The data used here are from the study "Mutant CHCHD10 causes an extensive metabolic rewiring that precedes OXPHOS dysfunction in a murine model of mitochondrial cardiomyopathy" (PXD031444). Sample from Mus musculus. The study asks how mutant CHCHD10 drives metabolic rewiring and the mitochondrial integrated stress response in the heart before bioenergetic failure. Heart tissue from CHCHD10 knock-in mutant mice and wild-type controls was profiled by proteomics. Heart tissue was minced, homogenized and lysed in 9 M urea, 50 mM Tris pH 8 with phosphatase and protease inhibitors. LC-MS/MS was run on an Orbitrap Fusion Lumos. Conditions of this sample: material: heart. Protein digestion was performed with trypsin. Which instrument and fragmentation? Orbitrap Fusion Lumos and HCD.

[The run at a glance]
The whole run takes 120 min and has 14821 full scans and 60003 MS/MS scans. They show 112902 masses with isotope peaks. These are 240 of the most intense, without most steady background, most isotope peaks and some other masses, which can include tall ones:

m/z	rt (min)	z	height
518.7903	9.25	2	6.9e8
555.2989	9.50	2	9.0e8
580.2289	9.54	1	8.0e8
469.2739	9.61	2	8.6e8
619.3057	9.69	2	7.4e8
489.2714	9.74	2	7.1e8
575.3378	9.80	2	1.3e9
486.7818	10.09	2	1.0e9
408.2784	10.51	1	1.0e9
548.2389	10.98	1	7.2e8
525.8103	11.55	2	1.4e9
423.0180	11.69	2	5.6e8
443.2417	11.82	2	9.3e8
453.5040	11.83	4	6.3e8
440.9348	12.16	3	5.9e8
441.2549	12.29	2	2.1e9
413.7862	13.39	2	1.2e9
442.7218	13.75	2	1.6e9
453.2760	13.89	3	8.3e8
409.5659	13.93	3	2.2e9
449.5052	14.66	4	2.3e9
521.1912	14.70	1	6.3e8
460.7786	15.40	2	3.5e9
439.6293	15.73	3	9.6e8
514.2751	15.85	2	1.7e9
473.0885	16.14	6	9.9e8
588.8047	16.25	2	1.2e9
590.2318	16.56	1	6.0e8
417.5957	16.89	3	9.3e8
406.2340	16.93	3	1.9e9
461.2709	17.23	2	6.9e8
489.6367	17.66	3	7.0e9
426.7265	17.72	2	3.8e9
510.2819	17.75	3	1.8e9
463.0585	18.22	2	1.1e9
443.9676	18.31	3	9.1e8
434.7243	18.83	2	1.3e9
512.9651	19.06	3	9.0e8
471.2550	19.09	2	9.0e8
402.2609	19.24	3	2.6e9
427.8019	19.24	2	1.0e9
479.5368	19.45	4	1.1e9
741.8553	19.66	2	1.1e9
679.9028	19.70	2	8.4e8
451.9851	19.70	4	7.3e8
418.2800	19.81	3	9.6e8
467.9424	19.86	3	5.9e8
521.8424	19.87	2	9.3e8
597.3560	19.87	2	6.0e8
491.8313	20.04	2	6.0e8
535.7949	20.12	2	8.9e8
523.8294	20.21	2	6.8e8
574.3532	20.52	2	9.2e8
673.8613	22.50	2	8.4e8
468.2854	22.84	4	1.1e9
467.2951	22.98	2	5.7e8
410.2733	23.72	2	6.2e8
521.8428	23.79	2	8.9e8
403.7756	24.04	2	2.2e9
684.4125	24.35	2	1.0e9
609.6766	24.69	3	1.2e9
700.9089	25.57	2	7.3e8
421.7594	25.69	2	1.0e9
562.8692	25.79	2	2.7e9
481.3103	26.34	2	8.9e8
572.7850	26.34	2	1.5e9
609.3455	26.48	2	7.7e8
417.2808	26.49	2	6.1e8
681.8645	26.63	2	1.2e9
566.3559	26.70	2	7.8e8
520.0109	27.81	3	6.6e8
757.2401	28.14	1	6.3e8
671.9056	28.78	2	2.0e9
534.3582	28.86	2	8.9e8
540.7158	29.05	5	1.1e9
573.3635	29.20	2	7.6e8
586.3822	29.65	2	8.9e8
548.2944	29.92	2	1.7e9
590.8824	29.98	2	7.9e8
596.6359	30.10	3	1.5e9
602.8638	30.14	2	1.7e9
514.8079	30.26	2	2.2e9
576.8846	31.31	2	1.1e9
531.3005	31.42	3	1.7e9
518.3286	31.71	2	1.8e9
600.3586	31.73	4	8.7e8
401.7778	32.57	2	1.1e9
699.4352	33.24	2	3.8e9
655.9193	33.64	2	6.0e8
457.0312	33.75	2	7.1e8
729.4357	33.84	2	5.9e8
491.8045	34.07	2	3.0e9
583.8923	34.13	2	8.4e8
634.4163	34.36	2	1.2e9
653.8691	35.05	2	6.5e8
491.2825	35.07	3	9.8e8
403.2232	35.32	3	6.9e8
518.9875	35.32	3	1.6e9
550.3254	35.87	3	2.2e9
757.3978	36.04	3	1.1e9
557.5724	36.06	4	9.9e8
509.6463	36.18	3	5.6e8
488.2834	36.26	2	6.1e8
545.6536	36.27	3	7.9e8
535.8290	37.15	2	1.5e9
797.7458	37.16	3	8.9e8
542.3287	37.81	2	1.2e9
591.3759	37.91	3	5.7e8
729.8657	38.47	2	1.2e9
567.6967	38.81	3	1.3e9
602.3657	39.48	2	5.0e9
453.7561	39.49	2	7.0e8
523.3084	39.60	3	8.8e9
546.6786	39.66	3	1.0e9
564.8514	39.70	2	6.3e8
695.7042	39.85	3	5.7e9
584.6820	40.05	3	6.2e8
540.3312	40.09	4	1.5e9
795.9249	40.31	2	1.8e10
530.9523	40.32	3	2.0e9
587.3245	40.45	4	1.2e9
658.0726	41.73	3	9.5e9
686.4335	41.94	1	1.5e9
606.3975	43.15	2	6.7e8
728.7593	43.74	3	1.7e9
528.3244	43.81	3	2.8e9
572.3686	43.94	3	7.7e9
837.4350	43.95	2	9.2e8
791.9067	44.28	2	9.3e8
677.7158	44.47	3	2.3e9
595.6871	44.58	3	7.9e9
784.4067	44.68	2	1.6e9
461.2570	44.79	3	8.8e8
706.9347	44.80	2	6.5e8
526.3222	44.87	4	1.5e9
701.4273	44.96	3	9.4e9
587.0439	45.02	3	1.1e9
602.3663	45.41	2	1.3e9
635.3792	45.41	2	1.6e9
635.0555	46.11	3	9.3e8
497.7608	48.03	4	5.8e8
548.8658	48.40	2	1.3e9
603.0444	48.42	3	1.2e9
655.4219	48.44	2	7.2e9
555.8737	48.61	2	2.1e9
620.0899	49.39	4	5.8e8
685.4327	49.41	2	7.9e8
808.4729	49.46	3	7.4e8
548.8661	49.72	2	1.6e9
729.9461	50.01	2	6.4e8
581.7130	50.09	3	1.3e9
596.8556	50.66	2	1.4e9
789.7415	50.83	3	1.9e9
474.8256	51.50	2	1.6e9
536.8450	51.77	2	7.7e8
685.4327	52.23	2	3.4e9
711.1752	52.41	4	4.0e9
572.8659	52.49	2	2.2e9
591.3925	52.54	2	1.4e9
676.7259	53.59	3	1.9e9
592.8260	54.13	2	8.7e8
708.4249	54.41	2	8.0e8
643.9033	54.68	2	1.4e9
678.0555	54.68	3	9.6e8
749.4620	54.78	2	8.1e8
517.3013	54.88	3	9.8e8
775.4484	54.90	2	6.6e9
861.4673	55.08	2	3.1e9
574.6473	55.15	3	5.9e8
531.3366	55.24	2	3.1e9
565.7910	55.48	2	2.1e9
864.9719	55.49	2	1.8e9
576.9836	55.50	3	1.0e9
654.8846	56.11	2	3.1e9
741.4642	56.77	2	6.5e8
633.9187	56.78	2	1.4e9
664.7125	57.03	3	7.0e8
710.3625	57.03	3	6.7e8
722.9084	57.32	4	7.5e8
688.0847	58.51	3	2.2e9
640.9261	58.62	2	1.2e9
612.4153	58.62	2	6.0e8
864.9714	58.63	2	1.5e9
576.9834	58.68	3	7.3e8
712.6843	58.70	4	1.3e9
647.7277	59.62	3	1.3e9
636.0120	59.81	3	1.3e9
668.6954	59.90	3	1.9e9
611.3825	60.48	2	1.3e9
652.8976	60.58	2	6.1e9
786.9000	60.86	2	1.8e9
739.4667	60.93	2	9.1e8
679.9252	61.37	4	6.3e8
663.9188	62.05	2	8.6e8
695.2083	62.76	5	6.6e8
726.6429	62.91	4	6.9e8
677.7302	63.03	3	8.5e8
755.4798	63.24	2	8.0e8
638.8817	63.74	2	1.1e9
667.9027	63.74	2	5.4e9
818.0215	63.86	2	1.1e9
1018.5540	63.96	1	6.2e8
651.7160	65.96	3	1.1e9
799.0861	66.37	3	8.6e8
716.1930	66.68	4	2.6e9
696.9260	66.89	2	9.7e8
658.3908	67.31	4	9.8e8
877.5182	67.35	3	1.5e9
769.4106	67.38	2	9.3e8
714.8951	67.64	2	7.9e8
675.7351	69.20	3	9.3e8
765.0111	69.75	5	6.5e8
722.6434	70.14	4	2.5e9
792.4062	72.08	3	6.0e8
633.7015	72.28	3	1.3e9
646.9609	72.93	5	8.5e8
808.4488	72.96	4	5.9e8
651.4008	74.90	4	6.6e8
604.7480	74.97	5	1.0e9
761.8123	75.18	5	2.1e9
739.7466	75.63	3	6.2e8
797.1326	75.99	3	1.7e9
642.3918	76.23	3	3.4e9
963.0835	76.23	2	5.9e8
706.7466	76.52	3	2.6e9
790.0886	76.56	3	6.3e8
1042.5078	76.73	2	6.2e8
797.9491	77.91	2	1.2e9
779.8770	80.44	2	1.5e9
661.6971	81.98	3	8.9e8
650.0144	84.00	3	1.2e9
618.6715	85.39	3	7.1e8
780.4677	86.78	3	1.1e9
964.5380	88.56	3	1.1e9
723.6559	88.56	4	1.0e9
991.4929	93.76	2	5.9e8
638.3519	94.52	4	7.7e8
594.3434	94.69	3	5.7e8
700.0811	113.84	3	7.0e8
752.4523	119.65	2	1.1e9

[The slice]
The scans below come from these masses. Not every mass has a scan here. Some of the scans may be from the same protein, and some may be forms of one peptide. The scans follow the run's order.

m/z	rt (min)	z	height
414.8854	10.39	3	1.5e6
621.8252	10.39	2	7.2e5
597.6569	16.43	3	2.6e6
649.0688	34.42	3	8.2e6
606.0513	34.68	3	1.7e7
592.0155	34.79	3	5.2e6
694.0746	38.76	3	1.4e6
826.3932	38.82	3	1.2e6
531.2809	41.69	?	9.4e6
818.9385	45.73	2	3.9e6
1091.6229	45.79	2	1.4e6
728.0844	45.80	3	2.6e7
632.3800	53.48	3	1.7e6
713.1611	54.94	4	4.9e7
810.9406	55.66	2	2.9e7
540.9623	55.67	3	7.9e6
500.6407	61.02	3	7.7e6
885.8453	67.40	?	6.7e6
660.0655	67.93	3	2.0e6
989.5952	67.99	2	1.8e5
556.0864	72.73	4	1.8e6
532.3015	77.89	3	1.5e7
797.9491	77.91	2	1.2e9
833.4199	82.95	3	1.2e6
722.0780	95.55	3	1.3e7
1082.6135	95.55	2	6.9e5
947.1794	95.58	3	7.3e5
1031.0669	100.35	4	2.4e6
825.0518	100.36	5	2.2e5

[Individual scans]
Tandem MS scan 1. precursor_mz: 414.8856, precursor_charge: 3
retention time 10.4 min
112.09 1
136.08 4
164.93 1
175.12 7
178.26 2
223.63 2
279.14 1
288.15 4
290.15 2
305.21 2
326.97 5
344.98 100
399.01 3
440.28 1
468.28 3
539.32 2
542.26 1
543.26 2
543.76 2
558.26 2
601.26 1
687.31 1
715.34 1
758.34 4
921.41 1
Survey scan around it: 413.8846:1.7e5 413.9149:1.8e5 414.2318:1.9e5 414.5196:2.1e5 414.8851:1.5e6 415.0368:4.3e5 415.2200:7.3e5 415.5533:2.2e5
Fragment assignments:
175.12,y1+
758.34,y6-NH3+
136.08,immonium Y
288.15,y4++
468.28,b1+
305.21,cleaved tag
290.15,y2+
223.63,y3++
539.32,b2+
558.26,y4-NH3+
687.31,y5-NH3+
279.14,y4-H2O++
112.09,immonium R-NH3
440.28,a1+
Ranking:
  [+304.2071]-YAEERDR (prob. 0.95)
Source protein: Myosin-9 (Myh9, Q8VDD5) (or a close relative)

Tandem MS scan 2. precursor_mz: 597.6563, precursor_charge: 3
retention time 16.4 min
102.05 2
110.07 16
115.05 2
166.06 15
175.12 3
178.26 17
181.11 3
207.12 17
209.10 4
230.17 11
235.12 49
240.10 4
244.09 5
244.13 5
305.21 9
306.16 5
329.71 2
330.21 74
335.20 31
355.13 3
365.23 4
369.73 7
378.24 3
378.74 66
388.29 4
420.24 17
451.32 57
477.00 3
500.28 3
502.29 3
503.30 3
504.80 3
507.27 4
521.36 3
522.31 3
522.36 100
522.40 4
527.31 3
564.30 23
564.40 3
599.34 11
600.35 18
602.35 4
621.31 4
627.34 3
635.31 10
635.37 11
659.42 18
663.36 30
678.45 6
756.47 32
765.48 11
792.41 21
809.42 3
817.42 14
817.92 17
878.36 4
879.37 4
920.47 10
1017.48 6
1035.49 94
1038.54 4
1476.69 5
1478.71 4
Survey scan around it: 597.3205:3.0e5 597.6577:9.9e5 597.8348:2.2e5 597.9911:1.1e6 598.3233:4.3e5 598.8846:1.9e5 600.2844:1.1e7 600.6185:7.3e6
Fragment assignments:
522.36,y2+
1035.49,b7+
330.21,y3++
378.74,y4++
451.32,y1+
235.12,internal-PH
756.47,y4+
663.36,b4+
564.30,b3+
792.41,b5+
659.42,y3+
207.12,internal-PH-CO
420.24,b1+
110.07,immonium H
635.37,a4+
635.31,b9++
920.47,b6+
305.21,cleaved tag
1017.48,b7-H2O+
244.13,internal-SGV
306.16,internal-PHA
244.09,internal-QD
507.27,b2+
209.10,internal-HA
500.28,y6++
181.11,internal-HA-CO
102.05,immonium E
Ranking:
  [+304.2071]-DSGVEQDPHAK[+304.2071] (prob. 0.99)
Source protein: Thioredoxin domain-containing protein 5 (Txndc5, Q91W90)

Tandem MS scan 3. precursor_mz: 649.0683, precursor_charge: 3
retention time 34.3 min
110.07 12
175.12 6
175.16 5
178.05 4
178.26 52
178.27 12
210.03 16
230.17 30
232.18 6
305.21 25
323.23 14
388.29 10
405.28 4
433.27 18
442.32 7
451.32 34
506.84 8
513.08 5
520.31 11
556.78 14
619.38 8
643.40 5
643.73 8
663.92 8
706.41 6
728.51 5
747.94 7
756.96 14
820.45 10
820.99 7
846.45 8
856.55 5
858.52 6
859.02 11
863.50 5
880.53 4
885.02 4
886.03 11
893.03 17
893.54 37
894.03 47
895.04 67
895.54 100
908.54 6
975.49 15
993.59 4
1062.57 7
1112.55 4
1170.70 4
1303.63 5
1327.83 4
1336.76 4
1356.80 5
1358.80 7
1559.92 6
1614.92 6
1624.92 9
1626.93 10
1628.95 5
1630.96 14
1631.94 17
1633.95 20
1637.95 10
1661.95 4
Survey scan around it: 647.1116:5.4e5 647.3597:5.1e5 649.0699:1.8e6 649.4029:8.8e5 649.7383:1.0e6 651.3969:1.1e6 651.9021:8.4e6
Fragment assignments:
451.32,y1+
305.21,cleaved tag
433.27,b1+
520.31,b2+
820.45,b5+
619.38,b3+
506.84,y3++
663.92,y6++
643.73,precursor-NH3+++ M+1
747.94,b8++
1062.57,b7+
442.32,y2++
706.41,b4+
643.40,precursor-NH3+++
405.28,a1+
Ranking:
  [+304.2071]-QSVSNLEK[+304.2071]K[+304.2071] (prob. 0.99)
Source protein: Myosin-9 (Myh9, Q8VDD5)

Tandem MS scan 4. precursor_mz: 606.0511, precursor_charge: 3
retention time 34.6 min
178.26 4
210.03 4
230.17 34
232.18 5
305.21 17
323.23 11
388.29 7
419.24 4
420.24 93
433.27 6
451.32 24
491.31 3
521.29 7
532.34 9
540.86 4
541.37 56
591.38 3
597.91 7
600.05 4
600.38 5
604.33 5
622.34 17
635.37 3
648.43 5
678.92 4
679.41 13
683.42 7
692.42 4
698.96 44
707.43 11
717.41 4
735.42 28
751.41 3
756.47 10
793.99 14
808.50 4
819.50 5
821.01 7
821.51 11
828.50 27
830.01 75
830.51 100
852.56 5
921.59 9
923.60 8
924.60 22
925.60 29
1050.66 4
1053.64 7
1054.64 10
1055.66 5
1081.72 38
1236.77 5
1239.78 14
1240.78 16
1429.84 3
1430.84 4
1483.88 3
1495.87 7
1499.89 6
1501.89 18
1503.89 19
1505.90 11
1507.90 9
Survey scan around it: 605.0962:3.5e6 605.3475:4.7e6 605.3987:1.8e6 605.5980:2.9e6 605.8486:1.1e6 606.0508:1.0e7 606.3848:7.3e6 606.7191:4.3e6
Fragment assignments:
420.24,b1+
541.37,y4++
698.96,y7++
1081.72,y4+
735.42,b4+
451.32,y1+
305.21,cleaved tag
622.34,b3+
707.43,a4+
521.29,b2+
597.91,y5++
683.42,b7++
604.33,b3-H2O+
648.43,y6++
600.38,precursor-NH3+++
717.41,b4-H2O+
600.05,precursor-H2O+++
Ranking:
  [+304.2071]-N[+0.9840]TTIPTK[+304.2071]K[+304.2071] (prob. 0.99)
Source protein: Stress-70 protein, mitochondrial (Hspa9, P38647)

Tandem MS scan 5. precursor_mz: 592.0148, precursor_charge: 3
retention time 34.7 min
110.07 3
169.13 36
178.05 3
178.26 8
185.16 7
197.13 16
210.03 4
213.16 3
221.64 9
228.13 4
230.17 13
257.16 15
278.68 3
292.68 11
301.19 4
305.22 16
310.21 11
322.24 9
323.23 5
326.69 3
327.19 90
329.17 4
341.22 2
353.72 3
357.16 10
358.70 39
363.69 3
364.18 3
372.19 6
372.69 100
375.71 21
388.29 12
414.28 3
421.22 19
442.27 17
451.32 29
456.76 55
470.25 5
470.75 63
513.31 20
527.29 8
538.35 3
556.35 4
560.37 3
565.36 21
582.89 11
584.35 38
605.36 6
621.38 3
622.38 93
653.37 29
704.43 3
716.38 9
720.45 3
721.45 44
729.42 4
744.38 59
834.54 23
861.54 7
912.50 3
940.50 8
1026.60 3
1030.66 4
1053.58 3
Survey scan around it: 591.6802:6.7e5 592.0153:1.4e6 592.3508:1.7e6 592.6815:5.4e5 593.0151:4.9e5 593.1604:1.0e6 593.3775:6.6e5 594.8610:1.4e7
Fragment assignments:
372.69,b4++
622.38,y3+
470.75,b6++
744.38,b4+
721.45,y4+
584.35,b3+
169.13,internal-PV-CO
451.32,y1+
834.54,y5+
565.36,y2+
513.31,b2+
421.22,b5++
442.27,b1+
305.22,cleaved tag
197.13,internal-PV
257.16,b2++
292.68,b3++
310.21,internal-PVL
357.16,internal-C[+57.0215]PV
716.38,a4+
221.64,b1++
940.50,b6+
527.29,b7++
185.16,internal-VL-CO
605.36,y3-NH3+
1030.66,y7+
556.35,a3+
414.28,a1+
213.16,internal-VL
912.50,a6+
704.43,y4-NH3+
1053.58,b7+
110.07,immonium H
363.69,b4-H2O++
Ranking:
  [+304.2071]-HAAC[+57.0215]PVLVGNK[+304.2071] (prob. 0.99)
Source protein: Prolyl 4-hydroxylase subunit alpha-1 (P4ha1, Q60715)

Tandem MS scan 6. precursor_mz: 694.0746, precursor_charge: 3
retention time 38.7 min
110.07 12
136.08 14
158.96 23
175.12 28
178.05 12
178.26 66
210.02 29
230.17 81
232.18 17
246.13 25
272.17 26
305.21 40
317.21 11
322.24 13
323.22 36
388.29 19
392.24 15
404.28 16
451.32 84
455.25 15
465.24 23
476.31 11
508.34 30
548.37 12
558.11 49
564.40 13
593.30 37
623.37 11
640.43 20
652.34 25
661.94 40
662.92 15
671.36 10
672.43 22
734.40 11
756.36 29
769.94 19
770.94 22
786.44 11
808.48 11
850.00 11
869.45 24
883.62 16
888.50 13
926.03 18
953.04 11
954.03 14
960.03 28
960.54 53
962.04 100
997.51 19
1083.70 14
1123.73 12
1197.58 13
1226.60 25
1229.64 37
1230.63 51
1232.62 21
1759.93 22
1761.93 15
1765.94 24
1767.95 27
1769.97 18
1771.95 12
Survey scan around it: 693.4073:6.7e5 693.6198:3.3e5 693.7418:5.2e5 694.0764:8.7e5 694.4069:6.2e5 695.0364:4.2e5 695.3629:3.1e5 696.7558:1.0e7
Fragment assignments:
451.32,y1+
305.21,cleaved tag
593.30,b2+
756.36,b3+
869.45,b4+
465.24,b1+
997.51,b5+
883.62,y2+
662.92,y6++
136.08,immonium Y
1083.70,y4+
1197.58,b7+
808.48,y8++
Ranking:
  [+304.2071]-C[+57.0215]QYLQAEK[+304.2071]K[+304.2071] (prob. 0.99)
Source protein: Myosin-9 (Myh9, Q8VDD5)

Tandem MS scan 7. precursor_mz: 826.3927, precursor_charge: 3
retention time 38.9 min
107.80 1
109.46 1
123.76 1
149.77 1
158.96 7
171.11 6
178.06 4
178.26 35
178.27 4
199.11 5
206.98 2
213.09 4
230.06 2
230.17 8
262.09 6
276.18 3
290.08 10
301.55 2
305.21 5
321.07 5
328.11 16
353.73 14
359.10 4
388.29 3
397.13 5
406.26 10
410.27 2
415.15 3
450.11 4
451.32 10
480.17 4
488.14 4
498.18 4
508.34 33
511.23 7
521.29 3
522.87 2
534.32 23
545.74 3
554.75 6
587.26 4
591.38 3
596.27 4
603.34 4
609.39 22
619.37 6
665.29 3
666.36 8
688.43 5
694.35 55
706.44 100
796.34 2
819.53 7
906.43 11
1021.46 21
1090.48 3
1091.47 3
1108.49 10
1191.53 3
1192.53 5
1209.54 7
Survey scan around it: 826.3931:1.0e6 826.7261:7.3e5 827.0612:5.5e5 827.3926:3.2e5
Fragment assignments:
706.44,y4+
694.35,b3+
508.34,y2+
534.32,b2+
609.39,y3+
1021.46,b6+
328.11,internal-PDD
353.73,y4++
906.43,b5+
451.32,y1+
406.26,b1+
1108.49,b7+
290.08,internal-C[+57.0215]E
666.36,a3+
1209.54,b8+
819.53,y5+
171.11,internal-PT-CO
262.09,internal-TC[+57.0215]
305.21,cleaved tag
321.07,internal-C[+57.0215]C[+57.0215]
688.43,y4-H2O+
199.11,internal-PT
450.11,internal-C[+57.0215]C[+57.0215]E
213.09,internal-PD
488.14,internal-C[+57.0215]PDD
1191.53,b8-H2O+
415.15,internal-PDDS
591.38,y3-H2O+
1091.47,b7-NH3+
1090.48,b7-H2O+
410.27,y5++
Ranking:
  [+304.2071]-TQC[+57.0215]PDDSTC[+57.0215]C[+57.0215]ELPTGK[+304.2071] (prob. 0.99)
Source protein: Progranulin (Grn, P28798)

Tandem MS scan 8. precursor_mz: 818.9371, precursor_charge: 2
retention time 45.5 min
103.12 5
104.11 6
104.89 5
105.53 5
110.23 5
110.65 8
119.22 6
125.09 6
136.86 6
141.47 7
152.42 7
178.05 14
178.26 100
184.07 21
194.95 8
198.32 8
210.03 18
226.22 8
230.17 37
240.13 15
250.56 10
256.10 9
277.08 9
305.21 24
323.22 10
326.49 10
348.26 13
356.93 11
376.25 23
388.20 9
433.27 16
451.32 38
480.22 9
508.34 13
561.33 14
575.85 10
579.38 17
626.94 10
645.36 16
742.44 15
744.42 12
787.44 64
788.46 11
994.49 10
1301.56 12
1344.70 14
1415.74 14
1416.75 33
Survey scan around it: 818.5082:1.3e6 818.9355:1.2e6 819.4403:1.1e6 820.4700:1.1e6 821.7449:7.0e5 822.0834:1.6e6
Fragment assignments:
451.32,y1+
305.21,cleaved tag
376.25,b1+
579.38,y2+
433.27,b2+
645.36,b4-CH4SO+
742.44,y3+
348.26,a1+
994.49,b6-CH4SO+
Ranking:
  [+304.2071]-AGM[+15.9949]EWYQK[+304.2071] (prob. 0.98)
Source protein: Dermatopontin (Dpt, Q9QZZ6)

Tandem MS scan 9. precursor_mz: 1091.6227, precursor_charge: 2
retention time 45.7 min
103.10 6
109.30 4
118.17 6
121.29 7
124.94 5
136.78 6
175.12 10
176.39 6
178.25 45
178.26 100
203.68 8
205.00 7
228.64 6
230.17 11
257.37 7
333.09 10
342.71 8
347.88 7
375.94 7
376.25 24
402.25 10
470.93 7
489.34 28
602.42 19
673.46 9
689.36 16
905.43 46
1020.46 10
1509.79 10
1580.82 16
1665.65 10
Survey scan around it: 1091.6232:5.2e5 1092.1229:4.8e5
Fragment assignments:
905.43,y8+
489.34,b2+
376.25,b1+
602.42,b3+
1580.82,y12+
689.36,y6+
175.12,y1+
1020.46,y9+
1509.79,y11+
402.25,y3+
673.46,b4+
Ranking:
  [+304.2071]-ALLAGK[+304.2071]DSETGENIR (prob. 0.99)
Source protein: Stress-70 protein, mitochondrial (Hspa9, P38647)

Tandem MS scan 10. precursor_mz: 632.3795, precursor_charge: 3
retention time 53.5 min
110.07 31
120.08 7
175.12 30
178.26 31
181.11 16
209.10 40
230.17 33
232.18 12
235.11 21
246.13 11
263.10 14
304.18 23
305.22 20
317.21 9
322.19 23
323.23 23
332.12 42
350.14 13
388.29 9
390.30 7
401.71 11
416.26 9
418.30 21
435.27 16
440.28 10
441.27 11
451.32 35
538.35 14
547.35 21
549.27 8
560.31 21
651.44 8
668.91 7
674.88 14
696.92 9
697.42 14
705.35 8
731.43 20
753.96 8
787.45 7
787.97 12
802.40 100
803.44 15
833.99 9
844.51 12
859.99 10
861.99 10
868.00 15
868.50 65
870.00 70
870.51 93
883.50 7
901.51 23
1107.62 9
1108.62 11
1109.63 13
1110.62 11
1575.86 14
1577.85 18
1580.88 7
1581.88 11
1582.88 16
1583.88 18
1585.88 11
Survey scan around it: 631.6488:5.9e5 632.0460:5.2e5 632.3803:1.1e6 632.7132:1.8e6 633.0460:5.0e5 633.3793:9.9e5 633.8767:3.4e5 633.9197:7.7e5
Fragment assignments:
175.12,y1+
560.31,y5+
547.35,b4++
418.30,b1+
305.22,cleaved tag
697.42,b7++ M+1
787.97,b9-H2O++
696.92,b7++
390.30,a1+
Ranking:
  [+304.2071]-LQK[+304.2071]DLEGLSQR (prob. 0.90)
Source protein: Myosin-9 (Myh9, Q8VDD5)

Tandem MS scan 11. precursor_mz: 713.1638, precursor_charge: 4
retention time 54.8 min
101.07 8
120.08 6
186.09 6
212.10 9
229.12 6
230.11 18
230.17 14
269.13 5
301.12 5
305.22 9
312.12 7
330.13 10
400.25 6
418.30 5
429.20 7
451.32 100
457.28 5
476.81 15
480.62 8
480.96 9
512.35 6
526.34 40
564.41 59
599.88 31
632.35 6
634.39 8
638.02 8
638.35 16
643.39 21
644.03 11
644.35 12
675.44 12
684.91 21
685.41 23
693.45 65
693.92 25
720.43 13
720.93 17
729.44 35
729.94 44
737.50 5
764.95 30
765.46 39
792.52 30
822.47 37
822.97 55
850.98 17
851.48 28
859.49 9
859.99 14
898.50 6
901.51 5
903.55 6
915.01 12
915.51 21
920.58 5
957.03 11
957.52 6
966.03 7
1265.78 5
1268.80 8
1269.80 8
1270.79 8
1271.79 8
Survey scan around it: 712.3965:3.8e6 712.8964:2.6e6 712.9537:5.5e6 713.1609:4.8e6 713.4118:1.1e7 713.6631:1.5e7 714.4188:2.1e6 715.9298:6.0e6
Fragment assignments:
451.32,y1+
693.45,y3+
564.41,y2+
822.97,b10++ M+1
729.94,b8++ M+1
526.34,b4++
765.46,b9++ M+1
822.47,b10++
729.44,b8++
599.88,b5++
764.95,b9++
792.52,y4+
851.48,b11++ M+1
693.92,b7++
685.41,b7-H2O++ M+1
684.91,b7-H2O++
915.51,b12++ M+1
643.39,b6++
230.11,internal-QT
720.93,b8-H2O++ M+1
850.98,b11++
476.81,b3++
720.43,b8-H2O++
915.01,b12++
675.44,y3-H2O+
957.03,b13-NH3++
305.22,cleaved tag
212.10,internal-QT-H2O
101.07,immonium Q
634.39,b6-H2O++
186.09,internal-GQ
120.08,immonium F
903.55,y5-NH3+
229.12,internal-VE
920.58,y5+
301.12,internal-DGQ
Ranking:
  [+304.2071]-K[+304.2071]SQVFSTAADGQTQVEIK[+304.2071] (prob. 0.99)
Source protein: Stress-70 protein, mitochondrial (Hspa9, P38647)

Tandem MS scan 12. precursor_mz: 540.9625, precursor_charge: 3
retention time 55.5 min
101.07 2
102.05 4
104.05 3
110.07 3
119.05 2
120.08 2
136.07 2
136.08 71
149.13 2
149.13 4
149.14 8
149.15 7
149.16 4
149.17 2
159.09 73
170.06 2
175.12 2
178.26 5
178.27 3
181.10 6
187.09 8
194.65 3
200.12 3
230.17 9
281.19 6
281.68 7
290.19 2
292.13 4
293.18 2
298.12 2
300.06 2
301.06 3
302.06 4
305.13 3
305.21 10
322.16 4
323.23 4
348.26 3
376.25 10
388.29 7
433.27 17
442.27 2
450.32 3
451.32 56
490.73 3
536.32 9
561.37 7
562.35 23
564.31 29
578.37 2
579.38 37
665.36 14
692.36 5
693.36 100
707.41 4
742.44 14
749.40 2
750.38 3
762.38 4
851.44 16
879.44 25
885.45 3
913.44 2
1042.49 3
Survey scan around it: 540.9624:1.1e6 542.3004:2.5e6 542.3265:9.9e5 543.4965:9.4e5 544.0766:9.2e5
Against scan 8, the neutral mass is about 15.99 Da lighter. Recurring here: scan 8's b1+, b2+, y1+, y2+ and y3+.
Fragment assignments:
693.36,b4+
159.09,immonium W
136.08,immonium Y
451.32,y1+
579.38,y2+
564.31,b3+
879.44,b5+
562.35,y2-NH3+
433.27,b2+
851.44,a5+
742.44,y3+
665.36,a4+
376.25,b1+
305.21,cleaved tag
536.32,a3+
281.68,y2-NH3++
561.37,y2-H2O+
292.13,internal-YQ
102.05,immonium E
104.05,immonium M
348.26,a1+
101.07,immonium Q
290.19,y2++
Ranking:
  [+304.2071]-AGMEWYQK[+304.2071] (prob. 0.99)
Source protein: Dermatopontin (Dpt, Q9QZZ6)

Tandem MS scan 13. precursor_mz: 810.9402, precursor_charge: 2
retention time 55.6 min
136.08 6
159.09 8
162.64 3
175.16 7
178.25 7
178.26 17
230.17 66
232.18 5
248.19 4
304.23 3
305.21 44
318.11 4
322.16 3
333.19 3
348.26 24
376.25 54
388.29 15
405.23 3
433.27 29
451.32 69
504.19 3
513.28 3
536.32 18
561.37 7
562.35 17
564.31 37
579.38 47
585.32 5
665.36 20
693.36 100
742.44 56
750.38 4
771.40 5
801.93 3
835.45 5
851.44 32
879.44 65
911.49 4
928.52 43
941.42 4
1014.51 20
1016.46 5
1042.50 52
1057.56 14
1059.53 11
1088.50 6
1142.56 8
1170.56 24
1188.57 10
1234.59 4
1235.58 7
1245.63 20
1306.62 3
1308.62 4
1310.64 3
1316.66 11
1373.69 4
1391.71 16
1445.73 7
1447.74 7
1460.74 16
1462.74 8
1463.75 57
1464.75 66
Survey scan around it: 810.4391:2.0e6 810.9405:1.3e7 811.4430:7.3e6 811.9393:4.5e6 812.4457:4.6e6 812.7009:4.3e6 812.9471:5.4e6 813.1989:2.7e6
The same neutral mass as scan 12, in a different charge state and at about the same time. Recurring here: that scan's b1+, b2+, b3+, b4+, b5+, y1+, y2+ and y3+.
Fragment assignments:
693.36,b4+
451.32,y1+
879.44,b5+
742.44,y3+
376.25,b1+
1042.50,b6+
579.38,y2+
305.21,cleaved tag
928.52,y4+
564.31,b3+
851.44,a5+
433.27,b2+
1170.56,b7+
348.26,a1+
1014.51,a6+
1245.63,y7+
665.36,a4+
536.32,a3+
562.35,y2-NH3+
1057.56,y5+
1142.56,a7+
159.09,immonium W
561.37,y2-H2O+
136.08,immonium Y
911.49,y4-NH3+
318.11,internal-GME
801.93,precursor-H2O++
504.19,internal-GMEW
Ranking:
  [+304.2071]-AGMEWYQK[+304.2071] (prob. 0.99)
Source protein: Dermatopontin (Dpt, Q9QZZ6)

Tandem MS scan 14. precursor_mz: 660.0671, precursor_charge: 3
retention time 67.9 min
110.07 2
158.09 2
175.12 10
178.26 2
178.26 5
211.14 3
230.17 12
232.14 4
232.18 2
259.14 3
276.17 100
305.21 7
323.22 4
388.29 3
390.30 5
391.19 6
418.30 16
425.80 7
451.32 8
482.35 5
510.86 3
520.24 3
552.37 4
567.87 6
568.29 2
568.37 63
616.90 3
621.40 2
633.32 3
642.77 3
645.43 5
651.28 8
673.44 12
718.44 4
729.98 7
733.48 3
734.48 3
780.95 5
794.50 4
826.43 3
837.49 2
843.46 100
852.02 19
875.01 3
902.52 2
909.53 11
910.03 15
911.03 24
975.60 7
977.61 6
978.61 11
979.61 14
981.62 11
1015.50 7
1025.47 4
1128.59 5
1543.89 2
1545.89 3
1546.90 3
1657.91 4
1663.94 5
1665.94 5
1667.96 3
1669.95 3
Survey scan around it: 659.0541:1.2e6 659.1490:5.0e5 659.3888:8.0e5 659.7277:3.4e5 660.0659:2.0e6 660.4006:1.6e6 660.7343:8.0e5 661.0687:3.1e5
Fragment assignments:
843.46,y7+
276.17,y2+
568.37,b5++
852.02,b10++
418.30,b1+
673.44,b7++
175.12,y1+
305.21,cleaved tag
729.98,b8++
425.80,b2++
1015.50,y9+
391.19,y3+
390.30,a1+
1128.59,y10+
780.95,y11++
482.35,b3++
718.44,internal-K[+304.2071]LGD
794.50,b9++
633.32,y5+
826.43,y7-NH3+
510.86,b4++
259.14,y2-NH3+
616.90,b6++
520.24,y4+
211.14,internal-PL
158.09,y1-NH3+
Ranking:
  [+304.2071]-IK[+304.2071]LGDPLLEDTR (prob. 0.99)
Source protein: 4-trimethylaminobutyraldehyde dehydrogenase (Aldh9a1, Q9JLJ2)

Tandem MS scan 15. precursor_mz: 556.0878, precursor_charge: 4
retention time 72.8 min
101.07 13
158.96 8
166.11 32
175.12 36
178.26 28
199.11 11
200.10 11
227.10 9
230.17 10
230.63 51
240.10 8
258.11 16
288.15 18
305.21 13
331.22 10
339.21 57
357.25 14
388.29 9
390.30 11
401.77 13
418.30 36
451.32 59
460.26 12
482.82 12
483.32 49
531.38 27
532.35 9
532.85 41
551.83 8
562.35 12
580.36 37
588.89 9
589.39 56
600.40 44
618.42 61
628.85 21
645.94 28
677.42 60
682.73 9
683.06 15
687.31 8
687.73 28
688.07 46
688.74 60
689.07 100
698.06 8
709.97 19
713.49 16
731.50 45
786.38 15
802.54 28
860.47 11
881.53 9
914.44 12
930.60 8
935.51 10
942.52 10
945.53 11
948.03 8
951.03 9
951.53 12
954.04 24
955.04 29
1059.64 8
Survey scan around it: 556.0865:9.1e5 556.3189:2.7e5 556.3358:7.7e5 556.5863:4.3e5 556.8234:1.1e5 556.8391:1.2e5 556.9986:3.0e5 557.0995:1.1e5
Fragment assignments:
589.39,b5++
230.63,y3++
483.32,b3++
532.85,b4++
175.12,y1+
418.30,b1+
166.11,y2++
645.94,b6++
628.85,y10++
709.97,b7++
288.15,y4++
786.38,y6-NH3+
101.07,immonium Q
305.21,cleaved tag
460.26,y3+
914.44,y7-NH3+
390.30,a1+
331.22,y2+
881.53,b10++
687.31,y5-NH3+
551.83,precursor-NH3++++
Ranking:
  [+304.2071]-LK[+304.2071]DVLLQVEDERR (prob. 0.99)
Source protein: Myosin-9 (Myh9, Q8VDD5)
Probably co-isolated: [+304.2071]-ILSLAQEQVGNSPEK[+304.2071], charge 4, m/z 556.07; its peaks: y1+ 451.32, b2+ 531.38, y2+ 580.36, b3+ 618.42, y3+ 677.42, b4+ 731.50, b5+ 802.54, b6+ 930.60, y6+ 935.51, b7+ 1059.64

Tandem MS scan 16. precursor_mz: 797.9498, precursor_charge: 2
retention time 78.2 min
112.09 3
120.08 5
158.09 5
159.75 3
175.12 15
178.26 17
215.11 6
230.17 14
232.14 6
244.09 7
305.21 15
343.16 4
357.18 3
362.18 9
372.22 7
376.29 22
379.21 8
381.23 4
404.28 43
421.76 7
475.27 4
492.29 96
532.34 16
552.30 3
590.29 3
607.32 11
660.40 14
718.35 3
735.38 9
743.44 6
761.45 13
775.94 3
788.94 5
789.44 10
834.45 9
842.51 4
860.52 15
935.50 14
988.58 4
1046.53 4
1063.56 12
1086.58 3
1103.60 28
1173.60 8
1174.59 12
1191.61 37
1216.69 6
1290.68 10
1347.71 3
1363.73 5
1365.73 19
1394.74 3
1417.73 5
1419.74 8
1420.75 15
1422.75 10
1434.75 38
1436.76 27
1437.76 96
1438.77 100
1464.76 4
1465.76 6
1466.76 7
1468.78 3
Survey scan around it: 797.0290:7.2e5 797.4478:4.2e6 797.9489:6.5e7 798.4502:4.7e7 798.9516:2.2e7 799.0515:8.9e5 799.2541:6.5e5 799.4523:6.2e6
Fragment assignments:
492.29,y4+
404.28,b1+
1191.61,y10+
1103.60,b7+
376.29,a1+
532.34,b2+
175.12,y1+
860.52,b5+
305.21,cleaved tag
935.50,y8+
660.40,b3+
761.45,b4+
1063.56,y9+
1174.59,y10-NH3+
607.32,y5+
789.44,precursor-NH3++
834.45,y7+
735.38,y6+
362.18,y3-NH3+
379.21,y3+
1173.60,y10-H2O+
244.09,internal-QD
743.44,b4-H2O+
1216.69,b8+
215.11,y2-NH3+
232.14,y2+
120.08,immonium F
158.09,y1-NH3+
788.94,precursor-H2O++
1046.53,y9-NH3+
343.16,internal-VQD
842.51,b5-H2O+
988.58,b6+
475.27,y4-NH3+
357.18,internal-QDL
590.29,y5-NH3+
1086.58,b7-NH3+
112.09,immonium R-NH3
718.35,y6-NH3+
Ranking:
  [+304.2071]-VQQTVQDLFGR (prob. 0.99)
Source protein: Stress-70 protein, mitochondrial (Hspa9, P38647)

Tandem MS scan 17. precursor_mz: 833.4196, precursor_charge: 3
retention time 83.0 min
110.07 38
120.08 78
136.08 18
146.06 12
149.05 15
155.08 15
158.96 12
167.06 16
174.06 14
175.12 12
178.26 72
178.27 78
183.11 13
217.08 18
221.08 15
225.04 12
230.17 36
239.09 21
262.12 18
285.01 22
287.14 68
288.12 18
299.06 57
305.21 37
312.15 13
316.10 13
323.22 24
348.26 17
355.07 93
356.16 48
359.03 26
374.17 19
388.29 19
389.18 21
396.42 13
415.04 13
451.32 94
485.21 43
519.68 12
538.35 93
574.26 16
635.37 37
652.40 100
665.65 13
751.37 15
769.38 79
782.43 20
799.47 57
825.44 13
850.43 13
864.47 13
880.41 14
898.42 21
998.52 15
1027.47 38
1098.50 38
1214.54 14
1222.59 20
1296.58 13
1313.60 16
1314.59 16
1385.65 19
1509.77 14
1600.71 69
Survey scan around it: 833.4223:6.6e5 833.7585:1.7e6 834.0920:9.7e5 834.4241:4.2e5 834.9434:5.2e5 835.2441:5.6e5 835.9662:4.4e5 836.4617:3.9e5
Fragment assignments:
652.40,y3+
451.32,y1+
538.35,y2+
120.08,immonium F
1600.71,b14+
287.14,b2+
799.47,y4+
356.16,b3-H2O+
485.21,b4-H2O+
635.37,y3-NH3+
305.21,cleaved tag
782.43,y4-NH3+
374.17,b3+
288.12,internal-SEA
217.08,internal-SE
262.12,internal-FN
574.26,b5+
1313.60,b11+
998.52,y15++
1214.54,b10+
174.06,b1+
825.44,y12-NH3++
1296.58,b11-NH3+
146.06,a1+
Ranking:
  [+42.0106]-MLSEAEEPREVATDVFNSK[+304.2071] (prob. 0.99)
Source protein: Tumor necrosis factor alpha-induced protein 8 (Tnfaip8, Q921Z5)

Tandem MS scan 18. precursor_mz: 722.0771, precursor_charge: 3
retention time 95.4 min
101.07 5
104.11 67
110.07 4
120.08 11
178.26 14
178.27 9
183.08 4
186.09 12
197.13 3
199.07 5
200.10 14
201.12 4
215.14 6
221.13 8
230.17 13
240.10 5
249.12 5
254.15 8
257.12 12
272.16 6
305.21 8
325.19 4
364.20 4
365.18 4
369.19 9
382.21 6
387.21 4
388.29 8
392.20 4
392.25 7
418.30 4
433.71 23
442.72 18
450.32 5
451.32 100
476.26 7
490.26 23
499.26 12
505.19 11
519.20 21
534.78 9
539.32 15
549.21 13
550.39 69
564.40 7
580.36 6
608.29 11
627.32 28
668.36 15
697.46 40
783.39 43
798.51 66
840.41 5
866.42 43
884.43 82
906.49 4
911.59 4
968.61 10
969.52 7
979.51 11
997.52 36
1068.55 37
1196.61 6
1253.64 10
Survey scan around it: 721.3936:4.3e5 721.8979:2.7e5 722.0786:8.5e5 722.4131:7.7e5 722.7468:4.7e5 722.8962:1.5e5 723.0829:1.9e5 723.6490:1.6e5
Fragment assignments:
451.32,y1+
884.43,b5+
550.39,y2+
798.51,y4+
866.42,b5-H2O+
783.39,b4+
697.46,y3+
1068.55,b7+
997.52,b6+
668.36,b3+
539.32,b2+
200.10,internal-AQ
257.12,internal-AQG
186.09,internal-QG
120.08,immonium F
979.51,b6-H2O+
1253.64,b9+
968.61,y6+
305.21,cleaved tag
221.13,internal-TF-CO
254.15,internal-GIT-H2O
392.25,b1+
969.52,a6+
215.14,internal-TI
272.16,internal-GIT
1196.61,b8+
101.07,immonium Q
249.12,internal-TF
911.59,y5+
197.13,internal-TI-H2O
Ranking:
  [+304.2071]-SFEDTIAQGITFVK[+304.2071] (prob. 0.99)
Source protein: Thioredoxin domain-containing protein 5 (Txndc5, Q91W90)

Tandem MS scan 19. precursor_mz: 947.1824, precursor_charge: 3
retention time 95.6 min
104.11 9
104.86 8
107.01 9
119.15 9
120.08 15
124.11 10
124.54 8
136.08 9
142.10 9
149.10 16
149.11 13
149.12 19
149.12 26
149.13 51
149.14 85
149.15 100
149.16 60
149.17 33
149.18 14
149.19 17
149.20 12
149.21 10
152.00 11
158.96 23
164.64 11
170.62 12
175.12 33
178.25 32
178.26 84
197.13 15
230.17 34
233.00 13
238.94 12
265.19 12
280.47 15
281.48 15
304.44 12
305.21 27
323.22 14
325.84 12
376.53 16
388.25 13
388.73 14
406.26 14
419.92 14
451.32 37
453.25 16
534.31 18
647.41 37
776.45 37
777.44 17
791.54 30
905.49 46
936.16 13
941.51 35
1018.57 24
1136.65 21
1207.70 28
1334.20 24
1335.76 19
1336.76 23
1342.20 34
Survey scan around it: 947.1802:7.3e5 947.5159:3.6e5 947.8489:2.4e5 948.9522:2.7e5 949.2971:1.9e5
Fragment assignments:
905.49,b5+
776.45,b4+
647.41,b3+
941.51,precursor-NH3+++
175.12,y1+
791.54,y4+
1207.70,y8+
305.21,cleaved tag
1018.57,b6+
1336.76,y9+ M+1
1136.65,y7+
1335.76,y9+
534.31,b2+
406.26,b1+
Ranking:
  [+304.2071]-TQLEELEDELQATEDAK[+304.2071]LR (prob. 0.99)
Source protein: Myosin-9 (Myh9, Q8VDD5) (or a close relative)

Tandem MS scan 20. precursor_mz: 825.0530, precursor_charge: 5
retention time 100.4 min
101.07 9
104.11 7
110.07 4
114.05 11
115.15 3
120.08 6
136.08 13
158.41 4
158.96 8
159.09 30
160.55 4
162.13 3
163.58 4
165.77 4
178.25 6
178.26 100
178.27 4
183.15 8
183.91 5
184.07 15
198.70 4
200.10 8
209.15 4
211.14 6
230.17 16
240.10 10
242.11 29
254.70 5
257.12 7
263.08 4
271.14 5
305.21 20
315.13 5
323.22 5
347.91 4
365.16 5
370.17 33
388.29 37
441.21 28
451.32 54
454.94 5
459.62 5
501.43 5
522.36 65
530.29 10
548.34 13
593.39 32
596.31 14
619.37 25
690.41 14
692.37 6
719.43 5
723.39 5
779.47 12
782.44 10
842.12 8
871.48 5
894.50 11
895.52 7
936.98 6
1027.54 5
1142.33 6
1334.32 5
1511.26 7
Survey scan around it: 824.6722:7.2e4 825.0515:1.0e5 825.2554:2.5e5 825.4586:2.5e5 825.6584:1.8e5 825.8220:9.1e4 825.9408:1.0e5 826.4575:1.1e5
Fragment assignments:
522.36,y2+
451.32,y1+
370.17,b3+
593.39,y3+
159.09,immonium W
242.11,b2+
441.21,b4+
619.37,internal-ADK[+304.2071]
305.21,cleaved tag
690.41,internal-AADK[+304.2071]
596.31,internal-PLAQAD
136.08,immonium Y
548.34,internal-DK[+304.2071]
779.47,y4+
894.50,y5+
114.05,b1+
782.44,internal-ADK[+304.2071]Y
530.29,b7++
101.07,immonium Q
200.10,internal-QA
183.15,internal-PL-CO
257.12,internal-QQ
211.14,internal-PL
120.08,immonium F
315.13,internal-QAD
271.14,internal-QAA
Ranking:
  [+42.0106]-AQQAADK[+304.2071]YLYVDK[+304.2071]NFINNPLAQADWAAK[+304.2071] (prob. 0.90)
Source protein: Myosin-9 (Myh9, Q8VDD5)

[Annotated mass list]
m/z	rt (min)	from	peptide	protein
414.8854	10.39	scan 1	[+304.2071]-YAEERDR	Myh9 (or a close relative)
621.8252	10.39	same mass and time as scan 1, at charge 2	[+304.2071]-YAEERDR	Myh9 (or a close relative)
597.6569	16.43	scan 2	[+304.2071]-DSGVEQDPHAK[+304.2071]	Txndc5
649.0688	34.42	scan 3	[+304.2071]-QSVSNLEK[+304.2071]K[+304.2071]	Myh9
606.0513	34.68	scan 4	[+304.2071]-N[+0.9840]TTIPTK[+304.2071]K[+304.2071]	Hspa9
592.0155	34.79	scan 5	[+304.2071]-HAAC[+57.0215]PVLVGNK[+304.2071]	P4ha1
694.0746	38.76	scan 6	[+304.2071]-C[+57.0215]QYLQAEK[+304.2071]K[+304.2071]	Myh9
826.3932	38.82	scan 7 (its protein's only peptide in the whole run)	[+304.2071]-TQC[+57.0215]PDDSTC[+57.0215]C[+57.0215]ELPTGK[+304.2071]	Grn (rests on one peptide)
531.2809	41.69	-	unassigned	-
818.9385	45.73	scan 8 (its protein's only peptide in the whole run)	[+304.2071]-AGM[+15.9949]EWYQK[+304.2071]	Dpt (rests on one peptide)
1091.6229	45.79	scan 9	[+304.2071]-ALLAGK[+304.2071]DSETGENIR	Hspa9
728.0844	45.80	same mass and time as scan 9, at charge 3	[+304.2071]-ALLAGK[+304.2071]DSETGENIR	Hspa9
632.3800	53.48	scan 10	[+304.2071]-LQK[+304.2071]DLEGLSQR	Myh9
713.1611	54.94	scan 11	[+304.2071]-K[+304.2071]SQVFSTAADGQTQVEIK[+304.2071]	Hspa9
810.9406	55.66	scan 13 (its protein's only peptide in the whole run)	[+304.2071]-AGMEWYQK[+304.2071]	Dpt (rests on one peptide)
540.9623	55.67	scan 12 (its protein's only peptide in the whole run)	[+304.2071]-AGMEWYQK[+304.2071]	Dpt (rests on one peptide)
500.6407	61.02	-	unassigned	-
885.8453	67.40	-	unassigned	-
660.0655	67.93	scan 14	[+304.2071]-IK[+304.2071]LGDPLLEDTR	Aldh9a1
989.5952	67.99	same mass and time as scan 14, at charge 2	[+304.2071]-IK[+304.2071]LGDPLLEDTR	Aldh9a1
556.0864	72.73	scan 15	[+304.2071]-LK[+304.2071]DVLLQVEDERR	Myh9
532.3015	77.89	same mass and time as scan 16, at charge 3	[+304.2071]-VQQTVQDLFGR	Hspa9
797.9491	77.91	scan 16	[+304.2071]-VQQTVQDLFGR	Hspa9
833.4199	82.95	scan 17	[+42.0106]-MLSEAEEPREVATDVFNSK[+304.2071]	Tnfaip8
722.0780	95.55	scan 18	[+304.2071]-SFEDTIAQGITFVK[+304.2071]	Txndc5
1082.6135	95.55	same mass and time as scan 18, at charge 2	[+304.2071]-SFEDTIAQGITFVK[+304.2071]	Txndc5
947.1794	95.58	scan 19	[+304.2071]-TQLEELEDELQATEDAK[+304.2071]LR	Myh9 (or a close relative)
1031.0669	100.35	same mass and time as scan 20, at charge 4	[+42.0106]-AQQAADK[+304.2071]YLYVDK[+304.2071]NFINNPLAQADWAAK[+304.2071]	Myh9
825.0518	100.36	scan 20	[+42.0106]-AQQAADK[+304.2071]YLYVDK[+304.2071]NFINNPLAQADWAAK[+304.2071]	Myh9

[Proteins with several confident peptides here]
- Scans 1, 3, 6, 10, 15, 19 and 20: 7 peptides of Myosin-9 (Myh9, Q8VDD5). These scans cover residues 2-29, 931-939, 1390-1400, 1434-1442, 1460-1466, 1539-1557 and 1844-1856 of its 1960 residues. 2 of the peptides could also come from a close relative.
- Scans 2 and 18: 2 peptides of Thioredoxin domain-containing protein 5 (Txndc5, Q91W90). These scans cover residues 39-49 and 316-329 of its 417 residues.
- Scans 4, 9, 11 and 16: 4 peptides of Stress-70 protein, mitochondrial (Hspa9, P38647). These scans cover residues 395-405, 461-485 and 620-634 of its 679 residues.